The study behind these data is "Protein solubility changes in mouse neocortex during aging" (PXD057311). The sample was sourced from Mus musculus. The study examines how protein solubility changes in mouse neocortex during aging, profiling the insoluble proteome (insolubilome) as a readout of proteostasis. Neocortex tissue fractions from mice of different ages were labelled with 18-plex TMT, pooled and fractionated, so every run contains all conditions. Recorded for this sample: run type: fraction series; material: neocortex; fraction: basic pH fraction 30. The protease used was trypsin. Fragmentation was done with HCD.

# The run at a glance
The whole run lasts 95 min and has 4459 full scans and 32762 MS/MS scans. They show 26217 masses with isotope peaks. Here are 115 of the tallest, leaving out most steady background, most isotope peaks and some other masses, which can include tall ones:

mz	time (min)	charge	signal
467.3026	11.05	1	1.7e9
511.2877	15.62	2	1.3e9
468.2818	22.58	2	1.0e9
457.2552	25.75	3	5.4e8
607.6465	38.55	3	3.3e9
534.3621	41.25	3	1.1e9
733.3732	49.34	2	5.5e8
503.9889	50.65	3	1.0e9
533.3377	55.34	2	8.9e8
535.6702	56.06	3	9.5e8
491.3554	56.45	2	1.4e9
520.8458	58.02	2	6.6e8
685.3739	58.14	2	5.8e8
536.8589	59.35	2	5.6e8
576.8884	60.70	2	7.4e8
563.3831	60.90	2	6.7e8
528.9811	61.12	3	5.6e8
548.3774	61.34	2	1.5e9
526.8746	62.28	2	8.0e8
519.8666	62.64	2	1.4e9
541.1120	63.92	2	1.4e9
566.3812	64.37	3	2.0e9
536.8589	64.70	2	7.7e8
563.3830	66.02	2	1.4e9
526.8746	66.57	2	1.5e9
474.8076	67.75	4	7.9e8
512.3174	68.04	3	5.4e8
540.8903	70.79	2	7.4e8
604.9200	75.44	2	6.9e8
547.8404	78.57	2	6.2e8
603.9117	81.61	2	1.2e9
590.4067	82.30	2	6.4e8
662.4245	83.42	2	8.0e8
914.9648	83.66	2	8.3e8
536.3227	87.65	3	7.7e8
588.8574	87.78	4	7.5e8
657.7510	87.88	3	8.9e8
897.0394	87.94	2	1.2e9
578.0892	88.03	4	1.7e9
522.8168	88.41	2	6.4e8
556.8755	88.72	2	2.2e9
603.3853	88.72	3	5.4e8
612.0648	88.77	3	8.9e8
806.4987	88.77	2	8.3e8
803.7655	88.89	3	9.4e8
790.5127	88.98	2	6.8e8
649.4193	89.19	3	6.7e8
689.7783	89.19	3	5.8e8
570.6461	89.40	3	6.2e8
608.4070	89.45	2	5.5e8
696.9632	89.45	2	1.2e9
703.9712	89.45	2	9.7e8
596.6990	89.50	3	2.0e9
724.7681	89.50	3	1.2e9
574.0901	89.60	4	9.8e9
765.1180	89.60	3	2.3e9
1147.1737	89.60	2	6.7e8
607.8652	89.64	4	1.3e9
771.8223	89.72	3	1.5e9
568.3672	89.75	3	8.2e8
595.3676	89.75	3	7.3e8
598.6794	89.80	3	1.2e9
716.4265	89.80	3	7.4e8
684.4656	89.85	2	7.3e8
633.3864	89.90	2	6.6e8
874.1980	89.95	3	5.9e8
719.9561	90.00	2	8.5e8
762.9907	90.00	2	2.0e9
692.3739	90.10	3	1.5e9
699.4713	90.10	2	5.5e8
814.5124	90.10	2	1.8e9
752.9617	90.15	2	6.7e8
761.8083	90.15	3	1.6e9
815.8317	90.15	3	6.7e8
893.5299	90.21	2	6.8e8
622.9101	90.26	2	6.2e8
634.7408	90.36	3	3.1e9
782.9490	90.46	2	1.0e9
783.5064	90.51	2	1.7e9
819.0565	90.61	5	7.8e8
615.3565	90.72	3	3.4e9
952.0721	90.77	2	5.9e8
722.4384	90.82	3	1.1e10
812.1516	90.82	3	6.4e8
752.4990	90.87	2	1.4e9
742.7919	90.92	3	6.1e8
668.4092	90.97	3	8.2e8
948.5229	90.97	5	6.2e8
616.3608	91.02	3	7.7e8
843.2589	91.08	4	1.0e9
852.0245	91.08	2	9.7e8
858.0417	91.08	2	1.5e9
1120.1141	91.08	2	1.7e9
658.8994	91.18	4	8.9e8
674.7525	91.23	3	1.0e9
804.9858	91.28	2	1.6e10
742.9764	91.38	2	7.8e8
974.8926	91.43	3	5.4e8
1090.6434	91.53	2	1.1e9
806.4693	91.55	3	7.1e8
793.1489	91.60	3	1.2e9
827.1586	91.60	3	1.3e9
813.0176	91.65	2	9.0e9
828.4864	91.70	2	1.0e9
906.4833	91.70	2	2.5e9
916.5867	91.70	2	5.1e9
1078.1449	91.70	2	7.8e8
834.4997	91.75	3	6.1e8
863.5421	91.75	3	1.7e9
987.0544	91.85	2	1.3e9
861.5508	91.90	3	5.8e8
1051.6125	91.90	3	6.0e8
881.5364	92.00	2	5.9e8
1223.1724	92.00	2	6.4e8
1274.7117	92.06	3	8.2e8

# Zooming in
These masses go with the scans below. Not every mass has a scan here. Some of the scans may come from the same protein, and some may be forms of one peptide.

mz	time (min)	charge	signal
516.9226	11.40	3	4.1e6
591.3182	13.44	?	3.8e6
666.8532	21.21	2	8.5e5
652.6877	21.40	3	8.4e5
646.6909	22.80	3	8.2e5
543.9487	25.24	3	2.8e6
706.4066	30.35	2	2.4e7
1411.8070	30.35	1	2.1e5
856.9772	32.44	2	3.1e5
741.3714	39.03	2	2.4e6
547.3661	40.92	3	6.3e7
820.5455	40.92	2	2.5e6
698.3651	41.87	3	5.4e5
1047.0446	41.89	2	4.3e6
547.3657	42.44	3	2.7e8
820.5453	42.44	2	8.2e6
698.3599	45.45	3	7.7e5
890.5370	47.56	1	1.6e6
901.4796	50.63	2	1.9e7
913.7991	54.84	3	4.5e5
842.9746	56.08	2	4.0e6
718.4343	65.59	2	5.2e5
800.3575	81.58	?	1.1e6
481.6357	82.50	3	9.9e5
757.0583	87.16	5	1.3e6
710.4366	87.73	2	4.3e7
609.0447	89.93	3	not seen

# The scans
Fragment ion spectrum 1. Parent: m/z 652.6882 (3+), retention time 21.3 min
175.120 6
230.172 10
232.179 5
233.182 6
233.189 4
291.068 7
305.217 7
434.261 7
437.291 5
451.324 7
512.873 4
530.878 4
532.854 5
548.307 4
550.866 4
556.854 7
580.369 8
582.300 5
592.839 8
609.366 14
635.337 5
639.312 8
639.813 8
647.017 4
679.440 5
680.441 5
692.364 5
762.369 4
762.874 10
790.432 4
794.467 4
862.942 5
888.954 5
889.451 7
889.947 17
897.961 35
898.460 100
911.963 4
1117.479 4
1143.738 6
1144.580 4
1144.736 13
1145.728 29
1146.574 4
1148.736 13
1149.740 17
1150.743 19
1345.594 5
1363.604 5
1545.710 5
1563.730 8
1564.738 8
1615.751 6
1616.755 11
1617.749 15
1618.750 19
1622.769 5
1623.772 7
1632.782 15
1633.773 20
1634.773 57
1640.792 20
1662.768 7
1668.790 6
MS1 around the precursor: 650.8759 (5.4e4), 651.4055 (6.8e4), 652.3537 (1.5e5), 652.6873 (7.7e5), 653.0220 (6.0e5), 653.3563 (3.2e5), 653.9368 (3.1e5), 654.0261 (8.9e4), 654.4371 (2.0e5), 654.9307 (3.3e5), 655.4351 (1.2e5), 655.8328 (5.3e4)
Peptide: (+304.21)-ENSGANERDVEK(+304.21), 0.90
Fragment annotation: 639.813: b9^2 M+1; 580.369: y2; 639.312: b9^2; 305.217: intact tag; 434.261: b1; 451.324: y1; 635.337: b3; 679.440: y3; 692.364: b4; 794.467: y4; 647.017: precursor-NH3^3; 548.307: b2; 1144.580: b8-H2O

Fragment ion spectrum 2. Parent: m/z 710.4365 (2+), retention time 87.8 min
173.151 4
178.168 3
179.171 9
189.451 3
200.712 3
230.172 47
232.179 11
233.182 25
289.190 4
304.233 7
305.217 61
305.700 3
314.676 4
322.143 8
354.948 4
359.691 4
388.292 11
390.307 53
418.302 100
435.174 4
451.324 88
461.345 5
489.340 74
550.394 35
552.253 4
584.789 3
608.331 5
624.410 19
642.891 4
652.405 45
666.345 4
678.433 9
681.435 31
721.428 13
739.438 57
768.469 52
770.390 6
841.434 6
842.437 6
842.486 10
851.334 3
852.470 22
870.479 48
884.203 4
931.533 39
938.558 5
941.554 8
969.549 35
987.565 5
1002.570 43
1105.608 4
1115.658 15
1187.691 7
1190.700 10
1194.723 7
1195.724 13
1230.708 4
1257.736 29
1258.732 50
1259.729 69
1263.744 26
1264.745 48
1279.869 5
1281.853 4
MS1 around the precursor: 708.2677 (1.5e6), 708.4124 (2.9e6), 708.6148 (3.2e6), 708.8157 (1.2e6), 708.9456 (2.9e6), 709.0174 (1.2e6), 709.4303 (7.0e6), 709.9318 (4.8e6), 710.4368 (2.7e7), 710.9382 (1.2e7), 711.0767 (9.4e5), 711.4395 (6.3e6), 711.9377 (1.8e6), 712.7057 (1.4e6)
Peptide: (+304.21)-IAYSMVK(+304.21), 0.99
Fragment annotation: 418.302: b1; 451.324: y1; 489.340: b2; 305.217: intact tag; 739.438: b4; 390.307: a1; 768.469: y4; 870.479: b5; 652.405: b3; 1002.570: y6; 931.533: y5; 550.394: y2; 969.549: b6; 681.435: y3; 852.470: b5-H2O; 624.410: a3; 721.428: b4-H2O; 842.486: a5; 941.554: a6; 322.143: AYS internal; 461.345: a2

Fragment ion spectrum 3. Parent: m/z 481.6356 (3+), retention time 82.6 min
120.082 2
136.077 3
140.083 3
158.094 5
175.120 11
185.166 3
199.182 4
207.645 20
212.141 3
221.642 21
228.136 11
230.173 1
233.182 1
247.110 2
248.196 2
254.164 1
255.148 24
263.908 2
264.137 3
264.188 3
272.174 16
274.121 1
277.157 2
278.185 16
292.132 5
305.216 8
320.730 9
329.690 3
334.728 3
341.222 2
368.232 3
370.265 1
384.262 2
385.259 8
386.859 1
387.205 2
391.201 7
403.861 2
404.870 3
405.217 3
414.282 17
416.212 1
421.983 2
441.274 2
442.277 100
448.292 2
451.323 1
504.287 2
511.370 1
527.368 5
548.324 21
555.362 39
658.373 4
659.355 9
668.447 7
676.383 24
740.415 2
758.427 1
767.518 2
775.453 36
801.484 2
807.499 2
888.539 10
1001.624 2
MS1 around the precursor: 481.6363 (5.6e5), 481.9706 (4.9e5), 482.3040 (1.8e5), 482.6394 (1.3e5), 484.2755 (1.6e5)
Peptide: (+304.21)-HLIVQYLPR, 0.99
Fragment annotation: 442.277: b1; 555.362: b2; 775.453: y6; 676.383: y5; 255.148: y2-NH3; 548.324: y4; 221.642: b1^2; 414.282: a1; 278.185: b2^2; 272.174: y2; 175.120: y1; 228.136: VQ internal; 888.539: y7; 659.355: y5-NH3; 305.216: intact tag; 385.259: y3; 668.447: b3; 391.201: VQY internal; 527.368: a2; 292.132: QY internal; 158.094: y1-NH3; 136.077: Imm-Y; 264.137: QY-CO internal; 334.728: b3^2; 368.232: y3-NH3; 405.217: QYL internal; 767.518: b4; 341.222: IVQ internal; 1001.624: y8; 277.157: YL internal; 384.262: b4^2; 448.292: b5^2; 504.287: IVQY internal; 254.164: y2-H2O; 758.427: y6-NH3

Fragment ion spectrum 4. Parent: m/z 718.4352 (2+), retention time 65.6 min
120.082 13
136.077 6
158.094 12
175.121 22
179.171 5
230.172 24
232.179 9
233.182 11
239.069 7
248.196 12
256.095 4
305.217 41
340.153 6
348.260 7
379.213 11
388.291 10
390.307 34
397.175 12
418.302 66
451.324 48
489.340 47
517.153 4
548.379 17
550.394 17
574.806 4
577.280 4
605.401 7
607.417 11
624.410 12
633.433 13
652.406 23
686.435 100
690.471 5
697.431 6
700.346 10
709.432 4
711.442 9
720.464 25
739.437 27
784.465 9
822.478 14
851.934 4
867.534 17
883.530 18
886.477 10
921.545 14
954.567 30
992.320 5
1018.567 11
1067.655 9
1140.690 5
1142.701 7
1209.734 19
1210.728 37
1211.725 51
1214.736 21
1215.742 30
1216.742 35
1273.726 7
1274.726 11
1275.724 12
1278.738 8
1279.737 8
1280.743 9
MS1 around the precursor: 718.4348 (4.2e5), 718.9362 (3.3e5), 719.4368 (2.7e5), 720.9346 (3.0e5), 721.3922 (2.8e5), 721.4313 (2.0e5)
Relative to scan 2, this peptide measures about 16.00 Da heavier. Recurring here: scan 2's b1, b2, b3, b4, y1 and y2. Shifted by that mass: that scan's b5 to 886.477, y3 to 697.431, y4 to 784.465, y6 to 1018.567.
Peptide: (+304.21)-IAYSM(+15.99)VK(+304.21), 0.99
Fragment annotation: 686.435: precursor-CH4SO^2; 418.302: b1; 451.324: y1; 489.340: b2; 305.217: intact tag; 390.307: a1; 954.567: y6-CH4SO; 739.437: b4; 720.464: y4-CH4SO; 652.406: b3; 883.530: y5-CH4SO; 550.394: y2; 921.545: b6-CH4SO; 822.478: b5-CH4SO; 633.433: y3-CH4SO; 624.410: a3; 1018.567: y6; 886.477: b5; 784.465: y4; 711.442: a4; 697.431: y3; 136.077: Imm-Y; 709.432: precursor-H2O^2

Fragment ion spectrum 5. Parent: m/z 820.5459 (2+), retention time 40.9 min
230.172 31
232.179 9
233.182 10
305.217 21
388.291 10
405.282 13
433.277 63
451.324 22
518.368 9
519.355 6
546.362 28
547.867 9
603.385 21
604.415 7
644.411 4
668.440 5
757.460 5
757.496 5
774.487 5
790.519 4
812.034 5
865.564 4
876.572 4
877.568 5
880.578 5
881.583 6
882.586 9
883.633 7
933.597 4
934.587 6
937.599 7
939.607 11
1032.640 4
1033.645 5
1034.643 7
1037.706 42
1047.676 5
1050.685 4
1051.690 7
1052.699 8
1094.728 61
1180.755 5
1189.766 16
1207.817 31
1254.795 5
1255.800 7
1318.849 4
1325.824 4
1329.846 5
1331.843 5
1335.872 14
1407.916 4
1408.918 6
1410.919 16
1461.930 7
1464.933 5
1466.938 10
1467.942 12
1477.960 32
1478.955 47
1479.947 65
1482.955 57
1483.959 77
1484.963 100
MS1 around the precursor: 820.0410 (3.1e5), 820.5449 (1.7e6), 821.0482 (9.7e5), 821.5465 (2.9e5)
Peptide: (+304.21)-QLGPGK(+304.21)K(+304.21), 0.95
Fragment annotation: 433.277: b1; 1094.728: y5; 1037.706: y4; 1207.817: y6; 546.362: b2; 451.324: y1; 603.385: b3; 305.217: intact tag; 1189.766: b6; 405.282: a1; 547.867: y5^2; 518.368: a2; 883.633: y2; 604.415: y6^2; 519.355: y4^2; 812.034: precursor-NH3^2; 757.460: b5; 644.411: GPGK(+304.21) internal

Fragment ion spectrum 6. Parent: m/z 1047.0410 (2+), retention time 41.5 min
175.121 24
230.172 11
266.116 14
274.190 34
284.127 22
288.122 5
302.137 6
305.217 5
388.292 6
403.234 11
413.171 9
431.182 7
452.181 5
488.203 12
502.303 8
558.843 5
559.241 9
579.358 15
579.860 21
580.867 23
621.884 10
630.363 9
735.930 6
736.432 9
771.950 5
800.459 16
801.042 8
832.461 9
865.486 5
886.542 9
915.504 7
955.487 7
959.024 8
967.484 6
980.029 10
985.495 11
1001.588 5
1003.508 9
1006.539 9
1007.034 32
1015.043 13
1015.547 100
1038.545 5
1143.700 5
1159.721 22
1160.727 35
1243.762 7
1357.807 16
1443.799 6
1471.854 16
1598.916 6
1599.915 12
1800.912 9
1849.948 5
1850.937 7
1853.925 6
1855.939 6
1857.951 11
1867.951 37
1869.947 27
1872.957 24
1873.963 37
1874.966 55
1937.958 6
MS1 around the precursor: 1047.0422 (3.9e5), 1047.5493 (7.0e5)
Peptide: (+42.01)-ASTEGANNM(+15.99)PK(+304.21)QVEVR, 0.99
Fragment annotation: 274.190: y2; 175.121: y1; 284.127: b3-H2O; 1159.721: y7; 1015.043: precursor-CH4SO^2; 488.203: b5; 403.234: y3; 559.241: b6; 413.171: b4-H2O; 630.363: y5; 886.542: PK(+304.21)QVE internal; 502.303: y4; 431.182: b4; 302.137: b3; 1598.916: y12-CH4SO; 305.217: intact tag; 288.122: TEG internal

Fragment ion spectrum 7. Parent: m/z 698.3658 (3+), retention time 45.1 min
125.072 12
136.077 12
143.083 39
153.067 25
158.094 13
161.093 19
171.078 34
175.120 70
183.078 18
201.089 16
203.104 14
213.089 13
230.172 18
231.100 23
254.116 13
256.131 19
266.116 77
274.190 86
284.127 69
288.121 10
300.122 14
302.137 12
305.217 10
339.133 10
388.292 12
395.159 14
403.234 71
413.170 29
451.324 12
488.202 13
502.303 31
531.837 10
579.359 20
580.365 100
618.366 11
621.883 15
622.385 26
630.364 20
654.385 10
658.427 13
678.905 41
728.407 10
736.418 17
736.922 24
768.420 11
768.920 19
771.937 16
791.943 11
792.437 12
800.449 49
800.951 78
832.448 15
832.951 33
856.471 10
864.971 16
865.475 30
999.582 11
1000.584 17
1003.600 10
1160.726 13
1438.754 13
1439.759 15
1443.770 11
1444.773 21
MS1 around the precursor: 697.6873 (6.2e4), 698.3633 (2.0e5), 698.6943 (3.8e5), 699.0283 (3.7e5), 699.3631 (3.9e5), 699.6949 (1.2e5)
Same neutral mass as scan 6, at another charge, but 4 min later. The peaks in common include that scan's b3, b5, y1, y2, y3, y4 and y5.
Peptide: (+42.01)-ASTEGANNM(+15.99)PK(+304.21)QVEVR, 0.99
Fragment annotation: 580.365: y7^2; 274.190: y2; 403.234: y3; 175.120: y1; 284.127: b3-H2O; 502.303: y4; 413.170: b4-H2O; 630.364: y5; 183.078: b2-H2O; 201.089: b2; 488.202: b5; 158.094: y1-NH3; 658.427: PK(+304.21)Q internal; 302.137: b3; 531.837: y6^2; 288.121: TEG internal; 305.217: intact tag

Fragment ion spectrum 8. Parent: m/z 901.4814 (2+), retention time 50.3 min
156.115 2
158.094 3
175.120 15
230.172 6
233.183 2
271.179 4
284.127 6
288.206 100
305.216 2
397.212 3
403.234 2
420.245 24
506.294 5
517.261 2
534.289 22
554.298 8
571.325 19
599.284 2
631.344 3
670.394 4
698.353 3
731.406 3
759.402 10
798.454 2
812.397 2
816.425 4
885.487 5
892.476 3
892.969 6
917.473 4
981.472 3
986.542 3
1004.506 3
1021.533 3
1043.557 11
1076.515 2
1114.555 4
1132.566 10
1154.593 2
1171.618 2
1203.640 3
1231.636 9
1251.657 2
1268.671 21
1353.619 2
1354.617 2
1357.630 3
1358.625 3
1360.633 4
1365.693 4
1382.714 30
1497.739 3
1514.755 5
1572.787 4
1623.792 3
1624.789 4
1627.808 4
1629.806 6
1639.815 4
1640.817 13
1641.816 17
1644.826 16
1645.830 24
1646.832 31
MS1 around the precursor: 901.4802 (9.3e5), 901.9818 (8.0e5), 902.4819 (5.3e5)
Peptide: (+304.21)-DNPQGTSQVPADLR, 0.99
Fragment annotation: 288.206: y2; 1382.714: y13; 420.245: b1; 534.289: b2; 1268.671: y12; 571.325: y5; 175.120: y1; 1043.557: y10; 759.402: b4; 1132.566: b8; 1231.636: b9; 554.298: y5-NH3; 892.969: precursor-NH3^2; 284.127: PAD internal; 506.294: a2; 1514.755: b12; 885.487: y8; 271.179: y2-NH3; 1365.693: y13-NH3; 917.473: b6; 816.425: b5; 670.394: y6; 1114.555: b8-H2O; 1497.739: b12-NH3; 986.542: y9; 1004.506: b7; 1203.640: a9; 158.094: y1-NH3; 631.344: b3; 397.212: PADL internal; 892.476: precursor-H2O^2; 731.406: a4; 305.216: intact tag; 517.261: b2-NH3; 1171.618: y11; 599.284: PQGTSQ internal; 403.234: y3; 798.454: y7; 1154.593: y11-NH3

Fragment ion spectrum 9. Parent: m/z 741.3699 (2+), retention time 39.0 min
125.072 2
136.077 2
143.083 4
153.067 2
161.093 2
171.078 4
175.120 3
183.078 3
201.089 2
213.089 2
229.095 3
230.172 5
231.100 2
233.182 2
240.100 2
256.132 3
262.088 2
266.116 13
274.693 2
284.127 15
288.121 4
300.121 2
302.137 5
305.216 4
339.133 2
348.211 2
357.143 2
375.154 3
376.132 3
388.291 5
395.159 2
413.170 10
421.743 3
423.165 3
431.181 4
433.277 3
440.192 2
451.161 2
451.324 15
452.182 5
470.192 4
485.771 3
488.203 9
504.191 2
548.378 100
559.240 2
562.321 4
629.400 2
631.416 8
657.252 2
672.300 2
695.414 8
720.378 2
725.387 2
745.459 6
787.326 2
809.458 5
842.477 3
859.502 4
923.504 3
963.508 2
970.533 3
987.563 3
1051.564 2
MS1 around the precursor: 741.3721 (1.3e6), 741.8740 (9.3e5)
Relative to scan 6, this peptide measures about 611.34 Da lighter. Shared peaks include scan 6's b3, b4, b5 and b6. Shifted by that mass: that scan's y7 to 548.378 (y2 here).
Peptide: (+42.01)-ASTEGANNM(+15.99)PK(+304.21), 0.99
Fragment annotation: 548.378: y2; 451.324: y1; 284.127: b3-H2O; 413.170: b4-H2O; 488.203: b5; 631.416: y3-CH4SO; 695.414: y3; 745.459: y4-CH4SO; 302.137: b3; 809.458: y4; 859.502: y5-CH4SO; 288.121: TEG internal; 431.181: b4; 470.192: b5-H2O; 305.216: intact tag; 987.563: y7-CH4SO; 229.095: NN internal; 923.504: y5; 376.132: NNM(+15.99) internal; 183.078: b2-H2O; 375.154: STEG internal; 201.089: b2; 213.089: TE-H2O internal; 262.088: NM(+15.99) internal; 559.240: b6; 231.100: TE internal; 1051.564: y7; 787.326: b8

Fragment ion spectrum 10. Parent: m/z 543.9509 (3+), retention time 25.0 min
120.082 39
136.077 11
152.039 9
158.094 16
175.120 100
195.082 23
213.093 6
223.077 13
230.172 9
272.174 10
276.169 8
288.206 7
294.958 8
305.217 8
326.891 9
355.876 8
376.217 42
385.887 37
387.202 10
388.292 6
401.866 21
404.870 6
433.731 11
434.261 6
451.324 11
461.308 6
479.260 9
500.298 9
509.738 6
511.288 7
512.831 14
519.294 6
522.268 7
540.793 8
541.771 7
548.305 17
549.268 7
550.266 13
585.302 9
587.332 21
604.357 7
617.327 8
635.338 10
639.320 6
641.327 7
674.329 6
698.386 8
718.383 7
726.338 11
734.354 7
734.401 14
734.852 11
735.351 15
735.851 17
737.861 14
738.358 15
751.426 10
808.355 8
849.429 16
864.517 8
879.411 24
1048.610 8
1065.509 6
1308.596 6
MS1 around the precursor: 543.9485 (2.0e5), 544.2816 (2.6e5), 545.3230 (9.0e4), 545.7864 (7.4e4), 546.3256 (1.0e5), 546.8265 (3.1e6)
Peptide: (+304.21)-GGESEDFSSVRR, 0.99
Fragment annotation: 175.120: y1; 376.217: y6^2; 120.082: Imm-F; 879.411: b6; 587.332: y5-NH3; 548.305: b3; 158.094: y1-NH3; 849.429: y7-NH3; 734.401: y6-NH3; 433.731: y7^2; 635.338: b4; 751.426: y6; 500.298: y4-NH3; 305.217: intact tag; 617.327: b4-H2O; 604.357: y5; 541.771: y9^2; 1065.509: y9-NH3

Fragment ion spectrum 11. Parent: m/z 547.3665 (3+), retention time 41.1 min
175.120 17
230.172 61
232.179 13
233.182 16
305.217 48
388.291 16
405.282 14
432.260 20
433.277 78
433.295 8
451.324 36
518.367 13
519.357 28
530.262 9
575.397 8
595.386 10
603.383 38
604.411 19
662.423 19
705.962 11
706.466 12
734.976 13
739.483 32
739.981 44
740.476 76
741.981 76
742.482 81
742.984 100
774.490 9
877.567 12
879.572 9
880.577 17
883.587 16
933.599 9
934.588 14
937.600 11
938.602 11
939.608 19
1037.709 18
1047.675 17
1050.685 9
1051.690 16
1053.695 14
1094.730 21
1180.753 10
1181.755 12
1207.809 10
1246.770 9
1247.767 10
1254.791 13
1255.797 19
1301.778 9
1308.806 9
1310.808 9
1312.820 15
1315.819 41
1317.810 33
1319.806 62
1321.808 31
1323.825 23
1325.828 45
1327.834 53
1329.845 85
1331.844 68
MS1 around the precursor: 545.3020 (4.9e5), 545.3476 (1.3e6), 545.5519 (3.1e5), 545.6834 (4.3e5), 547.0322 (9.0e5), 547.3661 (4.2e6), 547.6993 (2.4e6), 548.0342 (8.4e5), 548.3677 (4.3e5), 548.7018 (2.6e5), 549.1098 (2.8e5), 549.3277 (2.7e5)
The same neutral mass as scan 5, in a different charge state and at about the same time. The peaks in common include scan 5's b1, b3, y1, y4, y4^2, y5, y6 and y6^2.
Peptide: (+304.21)-QLGPGK(+304.21)K(+304.21), 0.90
Fragment annotation: 433.277: b1; 305.217: intact tag; 603.383: b3; 451.324: y1; 519.357: y4^2; 1094.730: y5; 604.411: y6^2; 1037.709: y4; 405.282: a1; 518.367: a2; 595.386: b6^2; 1207.809: y6

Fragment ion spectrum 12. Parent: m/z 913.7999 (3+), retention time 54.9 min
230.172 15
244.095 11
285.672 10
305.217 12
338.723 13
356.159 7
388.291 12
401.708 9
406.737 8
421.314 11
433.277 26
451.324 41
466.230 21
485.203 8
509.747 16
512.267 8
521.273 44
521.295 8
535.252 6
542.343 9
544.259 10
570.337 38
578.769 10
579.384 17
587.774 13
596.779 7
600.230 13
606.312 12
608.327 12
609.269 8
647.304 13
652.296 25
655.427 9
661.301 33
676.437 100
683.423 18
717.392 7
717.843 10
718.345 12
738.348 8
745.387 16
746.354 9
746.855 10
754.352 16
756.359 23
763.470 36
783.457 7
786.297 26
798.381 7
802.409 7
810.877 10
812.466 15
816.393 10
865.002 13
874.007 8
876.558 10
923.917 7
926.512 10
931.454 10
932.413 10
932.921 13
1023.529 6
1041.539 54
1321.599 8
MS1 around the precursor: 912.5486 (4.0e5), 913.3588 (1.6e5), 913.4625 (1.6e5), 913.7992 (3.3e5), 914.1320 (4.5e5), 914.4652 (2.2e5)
Peptide: (+304.21)-SESHGESSSELGEQDLSPQK(+304.21), 0.99
Fragment annotation: 676.437: y3; 451.324: y1; 763.470: y4; 661.301: b10^2; 652.296: b10-H2O^2; 466.230: b6^2; 579.384: y2; 745.387: b4; 509.747: b7^2; 932.921: b15^2 M+1; 587.774: b9-H2O^2; 338.723: y3^2; 608.327: b3; 718.345: b11^2 M+1; 305.217: intact tag; 244.095: QD internal; 931.454: b6; 544.259: b8-H2O^2; 810.877: b13^2; 746.855: b12^2 M+1; 717.843: b11^2; 876.558: y5; 932.413: b15^2; 746.354: b12^2; 401.708: b5^2; 1321.599: b10; 521.295: b2; 717.392: a4; 802.409: b5; 596.779: b9^2

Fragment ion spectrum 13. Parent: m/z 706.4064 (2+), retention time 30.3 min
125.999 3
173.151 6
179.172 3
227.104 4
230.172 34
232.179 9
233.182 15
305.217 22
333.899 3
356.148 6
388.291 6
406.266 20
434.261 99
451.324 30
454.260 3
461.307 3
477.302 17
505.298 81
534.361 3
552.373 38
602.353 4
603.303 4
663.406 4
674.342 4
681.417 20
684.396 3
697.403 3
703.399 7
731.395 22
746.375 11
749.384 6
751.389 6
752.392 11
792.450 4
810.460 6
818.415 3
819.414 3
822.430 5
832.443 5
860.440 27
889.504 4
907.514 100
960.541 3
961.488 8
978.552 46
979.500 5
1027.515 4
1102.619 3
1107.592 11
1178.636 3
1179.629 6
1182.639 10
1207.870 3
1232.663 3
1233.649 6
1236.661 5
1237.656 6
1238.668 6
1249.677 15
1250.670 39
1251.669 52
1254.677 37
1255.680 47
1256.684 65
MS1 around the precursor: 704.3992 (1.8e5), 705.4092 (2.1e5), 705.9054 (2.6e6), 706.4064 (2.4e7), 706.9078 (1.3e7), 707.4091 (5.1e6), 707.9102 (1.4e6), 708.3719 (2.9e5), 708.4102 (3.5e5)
Peptide: (+304.21)-EAPEETK(+304.21), 0.99
Fragment annotation: 907.514: y5; 434.261: b1; 505.298: b2; 978.552: y6; 552.373: y2; 451.324: y1; 860.440: b5; 305.217: intact tag; 731.395: b4; 406.266: a1; 681.417: y3; 477.302: a2; 961.488: b6; 703.399: a4; 356.148: PEE internal; 810.460: y4; 832.443: a5; 792.450: y4-H2O; 602.353: b3; 663.406: y3-H2O; 227.104: PE internal; 889.504: y5-H2O; 534.361: y2-H2O; 697.403: precursor-H2O^2; 454.260: y5^2; 960.541: y6-H2O

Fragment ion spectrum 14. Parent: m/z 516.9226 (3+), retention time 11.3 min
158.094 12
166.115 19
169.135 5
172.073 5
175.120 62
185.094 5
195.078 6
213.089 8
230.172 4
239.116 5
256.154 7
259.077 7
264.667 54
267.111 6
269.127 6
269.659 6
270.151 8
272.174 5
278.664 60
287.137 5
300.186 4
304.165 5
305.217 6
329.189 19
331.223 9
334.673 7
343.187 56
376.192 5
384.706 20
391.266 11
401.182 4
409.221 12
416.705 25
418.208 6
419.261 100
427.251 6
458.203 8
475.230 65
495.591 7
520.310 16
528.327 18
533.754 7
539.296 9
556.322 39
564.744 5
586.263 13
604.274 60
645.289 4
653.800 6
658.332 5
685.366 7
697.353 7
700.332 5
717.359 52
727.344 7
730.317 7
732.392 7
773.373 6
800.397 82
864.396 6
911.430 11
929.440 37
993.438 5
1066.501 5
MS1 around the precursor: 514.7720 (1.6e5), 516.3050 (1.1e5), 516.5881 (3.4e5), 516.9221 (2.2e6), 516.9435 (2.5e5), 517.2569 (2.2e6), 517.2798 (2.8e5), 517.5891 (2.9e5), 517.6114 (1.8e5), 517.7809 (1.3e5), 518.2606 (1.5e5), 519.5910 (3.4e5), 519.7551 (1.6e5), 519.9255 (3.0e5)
Peptide: (+304.21)-NHEM(+15.99)LEGNER, 0.99
Fragment annotation: 419.261: b1; 800.397: y7-CH4SO; 475.230: y4; 175.120: y1; 278.664: b2^2; 604.274: y5; 343.187: b3^2; 717.359: y6; 556.322: b2; 929.440: y8-CH4SO; 416.705: b4^2; 528.327: a2; 586.263: y5-H2O; 158.094: y1-NH3; 391.266: a1; 539.296: b2-NH3; 270.151: b2-NH3^2; 458.203: y4-NH3; 495.591: precursor-CH4SO^3; 685.366: b3; 334.673: b3-NH3^2; 305.217: intact tag; 418.208: y3; 267.111: HE internal; 864.396: y7; 269.659: b2-H2O^2; 1066.501: y9-CH4SO; 287.137: y2-NH3; 700.332: y6-NH3; 993.438: y8; 304.165: y2; 172.073: GN internal; 239.116: HE-CO internal; 401.182: y3-NH3

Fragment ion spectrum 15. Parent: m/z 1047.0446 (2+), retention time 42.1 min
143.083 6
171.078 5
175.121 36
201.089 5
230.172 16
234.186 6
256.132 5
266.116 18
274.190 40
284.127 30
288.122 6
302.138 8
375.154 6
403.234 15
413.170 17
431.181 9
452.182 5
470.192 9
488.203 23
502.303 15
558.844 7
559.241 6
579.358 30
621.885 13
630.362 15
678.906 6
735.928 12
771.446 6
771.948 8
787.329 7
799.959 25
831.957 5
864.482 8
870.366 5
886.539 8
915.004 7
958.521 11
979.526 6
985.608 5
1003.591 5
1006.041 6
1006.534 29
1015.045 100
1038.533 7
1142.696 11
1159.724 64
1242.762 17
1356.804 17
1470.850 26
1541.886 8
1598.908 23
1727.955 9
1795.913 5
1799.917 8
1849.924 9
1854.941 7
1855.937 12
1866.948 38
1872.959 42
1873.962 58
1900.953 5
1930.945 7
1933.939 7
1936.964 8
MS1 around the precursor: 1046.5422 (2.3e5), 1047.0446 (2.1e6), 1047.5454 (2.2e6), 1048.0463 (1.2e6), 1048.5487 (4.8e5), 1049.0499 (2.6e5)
The same neutral mass as scan 7, in a different charge state, but 3 min earlier. Shared peaks include that scan's b2, b3, b5, y1, y2, y3, y4 and y5.
Peptide: (+42.01)-ASTEGANNM(+15.99)PK(+304.21)QVEVR, 0.99
Fragment annotation: 1015.045: precursor-CH4SO^2; 1159.724: y7; 274.190: y2; 175.121: y1; 284.127: b3-H2O; 1470.850: y10-CH4SO; 799.959: y12-CH4SO^2; 488.203: b5; 1598.908: y12-CH4SO; 413.170: b4-H2O; 1242.762: y8-CH4SO; 1356.804: y9-CH4SO; 630.362: y5; 403.234: y3; 502.303: y4; 1142.696: y7-NH3; 431.181: b4; 1727.955: y13-CH4SO; 470.192: b5-H2O; 886.539: PK(+304.21)QVE internal; 302.138: b3; 1541.886: y11-CH4SO; 1038.533: precursor-NH3^2; 787.329: b8; 559.241: b6; 375.154: STEG internal; 288.122: TEG internal; 870.366: b9-CH4SO; 1900.953: b15-H2O; 831.957: y12^2; 201.089: b2; 985.608: PK(+304.21)QVEV internal

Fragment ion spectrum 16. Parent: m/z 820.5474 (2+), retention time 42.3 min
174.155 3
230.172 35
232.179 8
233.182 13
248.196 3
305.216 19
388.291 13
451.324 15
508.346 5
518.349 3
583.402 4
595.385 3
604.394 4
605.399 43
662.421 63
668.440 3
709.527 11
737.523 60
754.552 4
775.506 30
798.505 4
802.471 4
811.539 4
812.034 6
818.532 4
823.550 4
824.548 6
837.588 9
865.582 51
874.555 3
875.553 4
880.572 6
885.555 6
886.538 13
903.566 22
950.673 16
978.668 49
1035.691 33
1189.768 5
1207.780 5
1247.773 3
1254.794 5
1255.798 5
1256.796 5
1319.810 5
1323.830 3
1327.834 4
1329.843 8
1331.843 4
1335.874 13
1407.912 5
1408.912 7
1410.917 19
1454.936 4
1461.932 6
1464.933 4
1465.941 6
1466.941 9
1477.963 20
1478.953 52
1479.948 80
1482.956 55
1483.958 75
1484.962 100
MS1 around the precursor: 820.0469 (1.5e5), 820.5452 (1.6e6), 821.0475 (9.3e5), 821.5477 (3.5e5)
Peptide: (+304.21)-K(+304.21)QLGPGK(+304.21), 0.99
Fragment annotation: 662.421: y4; 737.523: b1; 865.582: b2; 978.668: b3; 605.399: y3; 1035.691: b4; 775.506: y5; 903.566: y6; 305.216: intact tag; 950.673: a3; 451.324: y1; 886.538: y6-NH3; 709.527: a1; 837.588: a2; 812.034: precursor-NH3^2; 1189.768: b6; 508.346: y2; 811.539: precursor-H2O^2; 595.385: b6^2; 518.349: b4^2

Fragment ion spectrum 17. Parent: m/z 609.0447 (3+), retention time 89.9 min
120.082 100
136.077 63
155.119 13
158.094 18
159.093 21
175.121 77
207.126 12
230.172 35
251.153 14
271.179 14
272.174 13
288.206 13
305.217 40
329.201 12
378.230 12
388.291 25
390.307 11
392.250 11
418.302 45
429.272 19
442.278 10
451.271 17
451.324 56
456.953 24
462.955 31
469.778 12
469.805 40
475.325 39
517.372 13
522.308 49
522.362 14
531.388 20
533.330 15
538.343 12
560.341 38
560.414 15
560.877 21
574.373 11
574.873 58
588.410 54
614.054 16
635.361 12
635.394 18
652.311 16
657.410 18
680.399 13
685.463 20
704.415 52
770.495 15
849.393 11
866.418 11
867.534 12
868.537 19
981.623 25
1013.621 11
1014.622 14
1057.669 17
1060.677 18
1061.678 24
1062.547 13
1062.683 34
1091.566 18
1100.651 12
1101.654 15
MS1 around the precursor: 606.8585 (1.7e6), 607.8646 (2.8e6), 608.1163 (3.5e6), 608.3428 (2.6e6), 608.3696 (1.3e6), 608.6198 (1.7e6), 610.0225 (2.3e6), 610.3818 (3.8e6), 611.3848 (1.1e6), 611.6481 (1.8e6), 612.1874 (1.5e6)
Peptide: (+304.21)-IGIHSGSVLAGVVGVR, 0.99
Fragment annotation: 175.121: y1; 588.410: b3; 704.415: y15^2; 418.302: b1; 305.217: intact tag; 475.325: b2; 657.410: y7; 158.094: y1-NH3; 1101.654: y12 M+1; 770.495: y8; 560.414: a3; 1014.622: y11 M+1; 469.778: b7-H2O^2; 1100.651: y12; 390.307: a1; 1013.621: y11

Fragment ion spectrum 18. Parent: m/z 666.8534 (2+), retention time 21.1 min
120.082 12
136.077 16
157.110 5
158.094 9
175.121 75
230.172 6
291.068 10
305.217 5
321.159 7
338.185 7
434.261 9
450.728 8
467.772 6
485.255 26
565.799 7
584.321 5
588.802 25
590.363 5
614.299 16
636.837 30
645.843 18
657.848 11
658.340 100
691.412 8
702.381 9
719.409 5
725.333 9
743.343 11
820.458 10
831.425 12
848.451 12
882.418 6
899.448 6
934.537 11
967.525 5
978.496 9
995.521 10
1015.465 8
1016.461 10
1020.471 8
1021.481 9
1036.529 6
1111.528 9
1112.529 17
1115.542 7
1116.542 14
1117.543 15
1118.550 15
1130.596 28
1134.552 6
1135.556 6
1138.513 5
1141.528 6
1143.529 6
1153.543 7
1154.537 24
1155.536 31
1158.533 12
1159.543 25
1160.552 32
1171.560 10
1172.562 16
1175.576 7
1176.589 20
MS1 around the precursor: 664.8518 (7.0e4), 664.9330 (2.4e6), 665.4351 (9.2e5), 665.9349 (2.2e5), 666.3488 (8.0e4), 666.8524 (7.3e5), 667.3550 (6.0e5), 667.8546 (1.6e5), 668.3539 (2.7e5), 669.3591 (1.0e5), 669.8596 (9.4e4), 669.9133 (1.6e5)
Peptide: (+304.21)-EREEFYR, 0.99
Fragment annotation: 658.340: precursor-NH3^2; 175.121: y1; 485.255: y3; 614.299: y4; 136.077: Imm-Y; 831.425: b4-NH3; 848.451: b4; 120.082: Imm-F; 743.343: y5; 657.848: precursor-H2O^2; 995.521: b5; 820.458: a4; 702.381: b3-NH3; 725.333: y5-H2O; 978.496: b5-NH3; 434.261: b1; 158.094: y1-NH3; 691.412: a3; 321.159: y2-NH3; 338.185: y2; 899.448: y6; 882.418: y6-NH3; 590.363: b2; 967.525: a5; 305.217: intact tag; 157.110: y1-H2O; 719.409: b3

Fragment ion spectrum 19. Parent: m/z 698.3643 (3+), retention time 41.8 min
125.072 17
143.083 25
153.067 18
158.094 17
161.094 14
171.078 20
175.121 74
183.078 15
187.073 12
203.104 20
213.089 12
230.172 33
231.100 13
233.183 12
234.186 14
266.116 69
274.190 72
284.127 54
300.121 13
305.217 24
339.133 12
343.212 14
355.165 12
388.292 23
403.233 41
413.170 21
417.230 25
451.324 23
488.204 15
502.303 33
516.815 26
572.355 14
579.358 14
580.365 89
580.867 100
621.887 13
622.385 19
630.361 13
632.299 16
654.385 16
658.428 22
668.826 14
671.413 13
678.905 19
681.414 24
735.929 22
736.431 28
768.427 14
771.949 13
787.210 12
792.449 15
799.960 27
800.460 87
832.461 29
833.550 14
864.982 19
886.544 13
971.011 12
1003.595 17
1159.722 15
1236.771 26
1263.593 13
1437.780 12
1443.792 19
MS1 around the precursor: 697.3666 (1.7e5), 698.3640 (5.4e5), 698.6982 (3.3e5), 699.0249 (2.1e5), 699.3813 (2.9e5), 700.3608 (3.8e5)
The same neutral mass as scan 15, at another charge and at about the same time. The peaks in common include scan 15's b5, y1, y2, y3, y4, y5 and y7.
Peptide: (+42.01)-ASTEGANNM(+15.99)PK(+304.21)QVEVR, 0.90
Fragment annotation: 580.867: y7^2 M+1; 580.365: y7^2; 175.121: y1; 274.190: y2; 284.127: b3-H2O; 403.233: y3; 502.303: y4; 305.217: intact tag; 658.428: PK(+304.21)Q internal; 413.170: b4-H2O; 158.094: y1-NH3; 488.204: b5; 1159.722: y7; 183.078: b2-H2O; 630.361: y5; 886.544: PK(+304.21)QVE internal

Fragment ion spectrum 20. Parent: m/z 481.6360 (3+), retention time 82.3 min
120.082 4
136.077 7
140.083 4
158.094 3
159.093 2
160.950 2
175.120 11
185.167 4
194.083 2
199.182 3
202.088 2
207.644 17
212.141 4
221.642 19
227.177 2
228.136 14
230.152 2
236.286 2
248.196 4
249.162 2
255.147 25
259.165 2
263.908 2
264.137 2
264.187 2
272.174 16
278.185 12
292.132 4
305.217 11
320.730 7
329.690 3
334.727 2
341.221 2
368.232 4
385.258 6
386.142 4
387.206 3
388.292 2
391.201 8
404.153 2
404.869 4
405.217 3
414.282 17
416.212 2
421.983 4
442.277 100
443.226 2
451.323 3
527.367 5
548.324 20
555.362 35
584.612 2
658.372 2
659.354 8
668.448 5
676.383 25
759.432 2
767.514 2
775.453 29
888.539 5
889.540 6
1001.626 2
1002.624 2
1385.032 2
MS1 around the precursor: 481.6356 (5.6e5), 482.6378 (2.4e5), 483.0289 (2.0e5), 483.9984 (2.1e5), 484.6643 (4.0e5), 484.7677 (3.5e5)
Same precursor as scan 3 and at about the same time. Shared peaks include that scan's y1, y2, y3, y4, y5, y6, y7 and y8.
Peptide: (+304.21)-HLIVQYLPR, 0.99
Fragment annotation: 442.277: b1; 555.362: b2; 775.453: y6; 676.383: y5; 255.147: y2-NH3; 548.324: y4; 221.642: b1^2; 414.282: a1; 272.174: y2; 228.136: VQ internal; 278.185: b2^2; 305.217: intact tag; 175.120: y1; 391.201: VQY internal; 659.354: y5-NH3; 136.077: Imm-Y; 385.258: y3; 668.448: b3; 527.367: a2; 888.539: y7; 292.132: QY internal; 368.232: y3-NH3; 158.094: y1-NH3; 405.217: QYL internal; 199.182: LI-CO internal; 264.137: QY-CO internal; 334.727: b3^2; 227.177: LI internal; 1002.624: y8 M+1; 341.221: IVQ internal; 767.514: b4; 1001.626: y8

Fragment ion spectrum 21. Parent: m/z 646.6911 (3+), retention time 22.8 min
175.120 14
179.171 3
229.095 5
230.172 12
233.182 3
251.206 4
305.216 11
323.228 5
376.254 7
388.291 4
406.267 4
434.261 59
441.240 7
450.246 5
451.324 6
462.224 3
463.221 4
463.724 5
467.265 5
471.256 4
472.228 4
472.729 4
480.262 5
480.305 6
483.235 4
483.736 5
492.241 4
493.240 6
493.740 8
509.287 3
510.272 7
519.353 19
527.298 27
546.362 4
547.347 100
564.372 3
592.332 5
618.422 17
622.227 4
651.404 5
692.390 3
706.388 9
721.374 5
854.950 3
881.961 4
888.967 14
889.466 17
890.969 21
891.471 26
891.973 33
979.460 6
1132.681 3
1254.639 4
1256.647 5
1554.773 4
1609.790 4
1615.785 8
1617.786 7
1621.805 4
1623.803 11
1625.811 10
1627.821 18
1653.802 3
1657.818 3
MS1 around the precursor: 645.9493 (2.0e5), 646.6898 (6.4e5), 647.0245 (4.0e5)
Peptide: (+304.21)-ASEEEEK(+304.21)PPASR, 0.90
Fragment annotation: 527.298: y5; 175.120: y1; 305.216: intact tag; 706.388: b7^2; 376.254: b1; 510.272: y5-NH3; 979.460: b6; 480.305: y6^2; 592.332: b3; 721.374: b4; 509.287: y5-H2O

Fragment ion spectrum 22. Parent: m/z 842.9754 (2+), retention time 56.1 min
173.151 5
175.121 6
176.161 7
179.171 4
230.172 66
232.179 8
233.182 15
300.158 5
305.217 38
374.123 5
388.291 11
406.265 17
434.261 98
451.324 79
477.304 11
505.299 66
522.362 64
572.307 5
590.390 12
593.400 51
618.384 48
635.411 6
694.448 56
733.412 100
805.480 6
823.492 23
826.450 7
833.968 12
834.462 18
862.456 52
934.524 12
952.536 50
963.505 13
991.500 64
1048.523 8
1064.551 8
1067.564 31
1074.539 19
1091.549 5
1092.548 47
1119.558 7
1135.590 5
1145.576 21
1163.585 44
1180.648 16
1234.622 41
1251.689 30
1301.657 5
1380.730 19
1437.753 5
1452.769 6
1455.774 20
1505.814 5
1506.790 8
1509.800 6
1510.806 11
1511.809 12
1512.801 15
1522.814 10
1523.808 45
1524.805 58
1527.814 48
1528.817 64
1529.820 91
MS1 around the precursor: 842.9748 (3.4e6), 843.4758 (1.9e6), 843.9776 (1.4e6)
Peptide: (+304.21)-EALDEETAAK(+304.21), 0.99
Fragment annotation: 733.412: b4; 434.261: b1; 451.324: y1; 505.299: b2; 522.362: y2; 991.500: b6; 694.448: y4; 862.456: b5; 593.400: y3; 952.536: y6; 618.384: b3; 1092.548: b7; 1163.585: b8; 1234.622: b9; 305.217: intact tag; 1067.564: y7; 1251.689: y9; 823.492: y5; 1145.576: b8-H2O; 1074.539: b7-H2O; 834.462: precursor-NH3^2; 406.265: a1; 1180.648: y8; 963.505: a6; 833.968: precursor-H2O^2; 590.390: a3; 934.524: y6-H2O; 477.304: a2; 1064.551: a7; 805.480: y5-H2O; 1135.590: a8; 300.158: ALD internal; 374.123: DEE internal

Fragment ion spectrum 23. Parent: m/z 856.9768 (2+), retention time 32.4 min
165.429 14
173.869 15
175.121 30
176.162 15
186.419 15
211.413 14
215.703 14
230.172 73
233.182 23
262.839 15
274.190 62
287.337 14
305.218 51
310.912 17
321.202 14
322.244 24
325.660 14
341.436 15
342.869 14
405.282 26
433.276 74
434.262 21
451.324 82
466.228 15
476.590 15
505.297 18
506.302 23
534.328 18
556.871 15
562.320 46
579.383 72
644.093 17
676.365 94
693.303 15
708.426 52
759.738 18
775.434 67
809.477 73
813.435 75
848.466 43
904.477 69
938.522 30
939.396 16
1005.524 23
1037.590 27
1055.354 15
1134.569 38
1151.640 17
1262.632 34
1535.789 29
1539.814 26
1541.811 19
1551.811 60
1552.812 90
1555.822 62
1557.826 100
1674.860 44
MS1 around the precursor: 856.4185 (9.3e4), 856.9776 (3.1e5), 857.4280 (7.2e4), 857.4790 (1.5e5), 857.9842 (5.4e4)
Peptide: (+304.21)-QENVETEQK(+304.21), 0.99
Fragment annotation: 676.365: b3; 451.324: y1; 433.276: b1; 809.477: y4; 579.383: y2; 904.477: b5; 775.434: b4; 708.426: y3; 305.218: intact tag; 562.320: b2; 848.466: precursor-NH3^2; 1134.569: b7; 1262.632: b8; 938.522: y5; 1037.590: y6; 405.282: a1; 1005.524: b6; 534.328: a2; 1151.640: y7

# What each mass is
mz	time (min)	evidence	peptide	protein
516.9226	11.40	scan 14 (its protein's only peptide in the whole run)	(+304.21)-NHEM(+15.99)LEGNER	Gria2 (rests on one peptide)
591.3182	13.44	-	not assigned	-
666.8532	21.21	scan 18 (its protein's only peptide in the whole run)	(+304.21)-EREEFYR	Atp6v1d (rests on one peptide)
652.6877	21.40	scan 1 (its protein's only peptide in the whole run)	(+304.21)-ENSGANERDVEK(+304.21)	Fam81a (rests on one peptide)
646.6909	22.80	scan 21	(+304.21)-ASEEEEK(+304.21)PPASR	Nacad
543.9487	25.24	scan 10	(+304.21)-GGESEDFSSVRR	Acbd5
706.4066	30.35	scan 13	(+304.21)-EAPEETK(+304.21)	Slc1a2 (or a close relative)
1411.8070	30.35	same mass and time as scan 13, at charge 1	(+304.21)-EAPEETK(+304.21)	Slc1a2 (or a close relative)
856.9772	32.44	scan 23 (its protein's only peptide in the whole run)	(+304.21)-QENVETEQK(+304.21)	Kif5a (rests on one peptide)
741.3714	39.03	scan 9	(+42.01)-ASTEGANNM(+15.99)PK(+304.21)	Slc1a2
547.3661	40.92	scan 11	(+304.21)-QLGPGK(+304.21)K(+304.21)	Slc1a2
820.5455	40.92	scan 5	(+304.21)-QLGPGK(+304.21)K(+304.21)	Slc1a2
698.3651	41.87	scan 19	(+42.01)-ASTEGANNM(+15.99)PK(+304.21)QVEVR	Slc1a2
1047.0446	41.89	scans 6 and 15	(+42.01)-ASTEGANNM(+15.99)PK(+304.21)QVEVR	Slc1a2
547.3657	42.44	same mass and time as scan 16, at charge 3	(+304.21)-K(+304.21)QLGPGK(+304.21)	Slc1a2
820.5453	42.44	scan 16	(+304.21)-K(+304.21)QLGPGK(+304.21)	Slc1a2
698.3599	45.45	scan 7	(+42.01)-ASTEGANNM(+15.99)PK(+304.21)QVEVR	Slc1a2
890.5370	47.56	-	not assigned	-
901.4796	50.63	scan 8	(+304.21)-DNPQGTSQVPADLR	Gucy1a2
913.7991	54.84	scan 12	(+304.21)-SESHGESSSELGEQDLSPQK(+304.21)	Nacad
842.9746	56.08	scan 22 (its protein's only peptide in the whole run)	(+304.21)-EALDEETAAK(+304.21)	Rabep2 (rests on one peptide)
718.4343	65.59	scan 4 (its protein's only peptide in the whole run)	(+304.21)-IAYSM(+15.99)VK(+304.21)	Spg7 (rests on one peptide)
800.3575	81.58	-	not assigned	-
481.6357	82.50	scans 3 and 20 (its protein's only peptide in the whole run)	(+304.21)-HLIVQYLPR	Sgsm3 (rests on one peptide)
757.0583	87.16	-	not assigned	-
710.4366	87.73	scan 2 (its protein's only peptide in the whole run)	(+304.21)-IAYSMVK(+304.21)	Spg7 (rests on one peptide)
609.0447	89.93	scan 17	(+304.21)-IGIHSGSVLAGVVGVR	Gucy1a2

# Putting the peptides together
- Scans 5, 6, 7, 9, 11, 13, 15, 16 and 19: 5 peptides of Excitatory amino acid transporter 2 (Slc1a2, P43006). These scans cover residues 2-17, 151-158 and 220-226 of its 572 residues. 1 of the peptides could also come from a close relative.
- Scans 8 and 17: 2 peptides of Guanylate cyclase soluble subunit alpha-2 (Gucy1a2, F8VQK3). These scans cover residues 302-315 and 613-628 of its 730 residues.
- Scans 12 and 21: 2 peptides of NAC-alpha domain-containing protein 1 (Nacad, Q5SWP3). These scans cover residues 1173-1184 and 1313-1332 of its 1504 residues.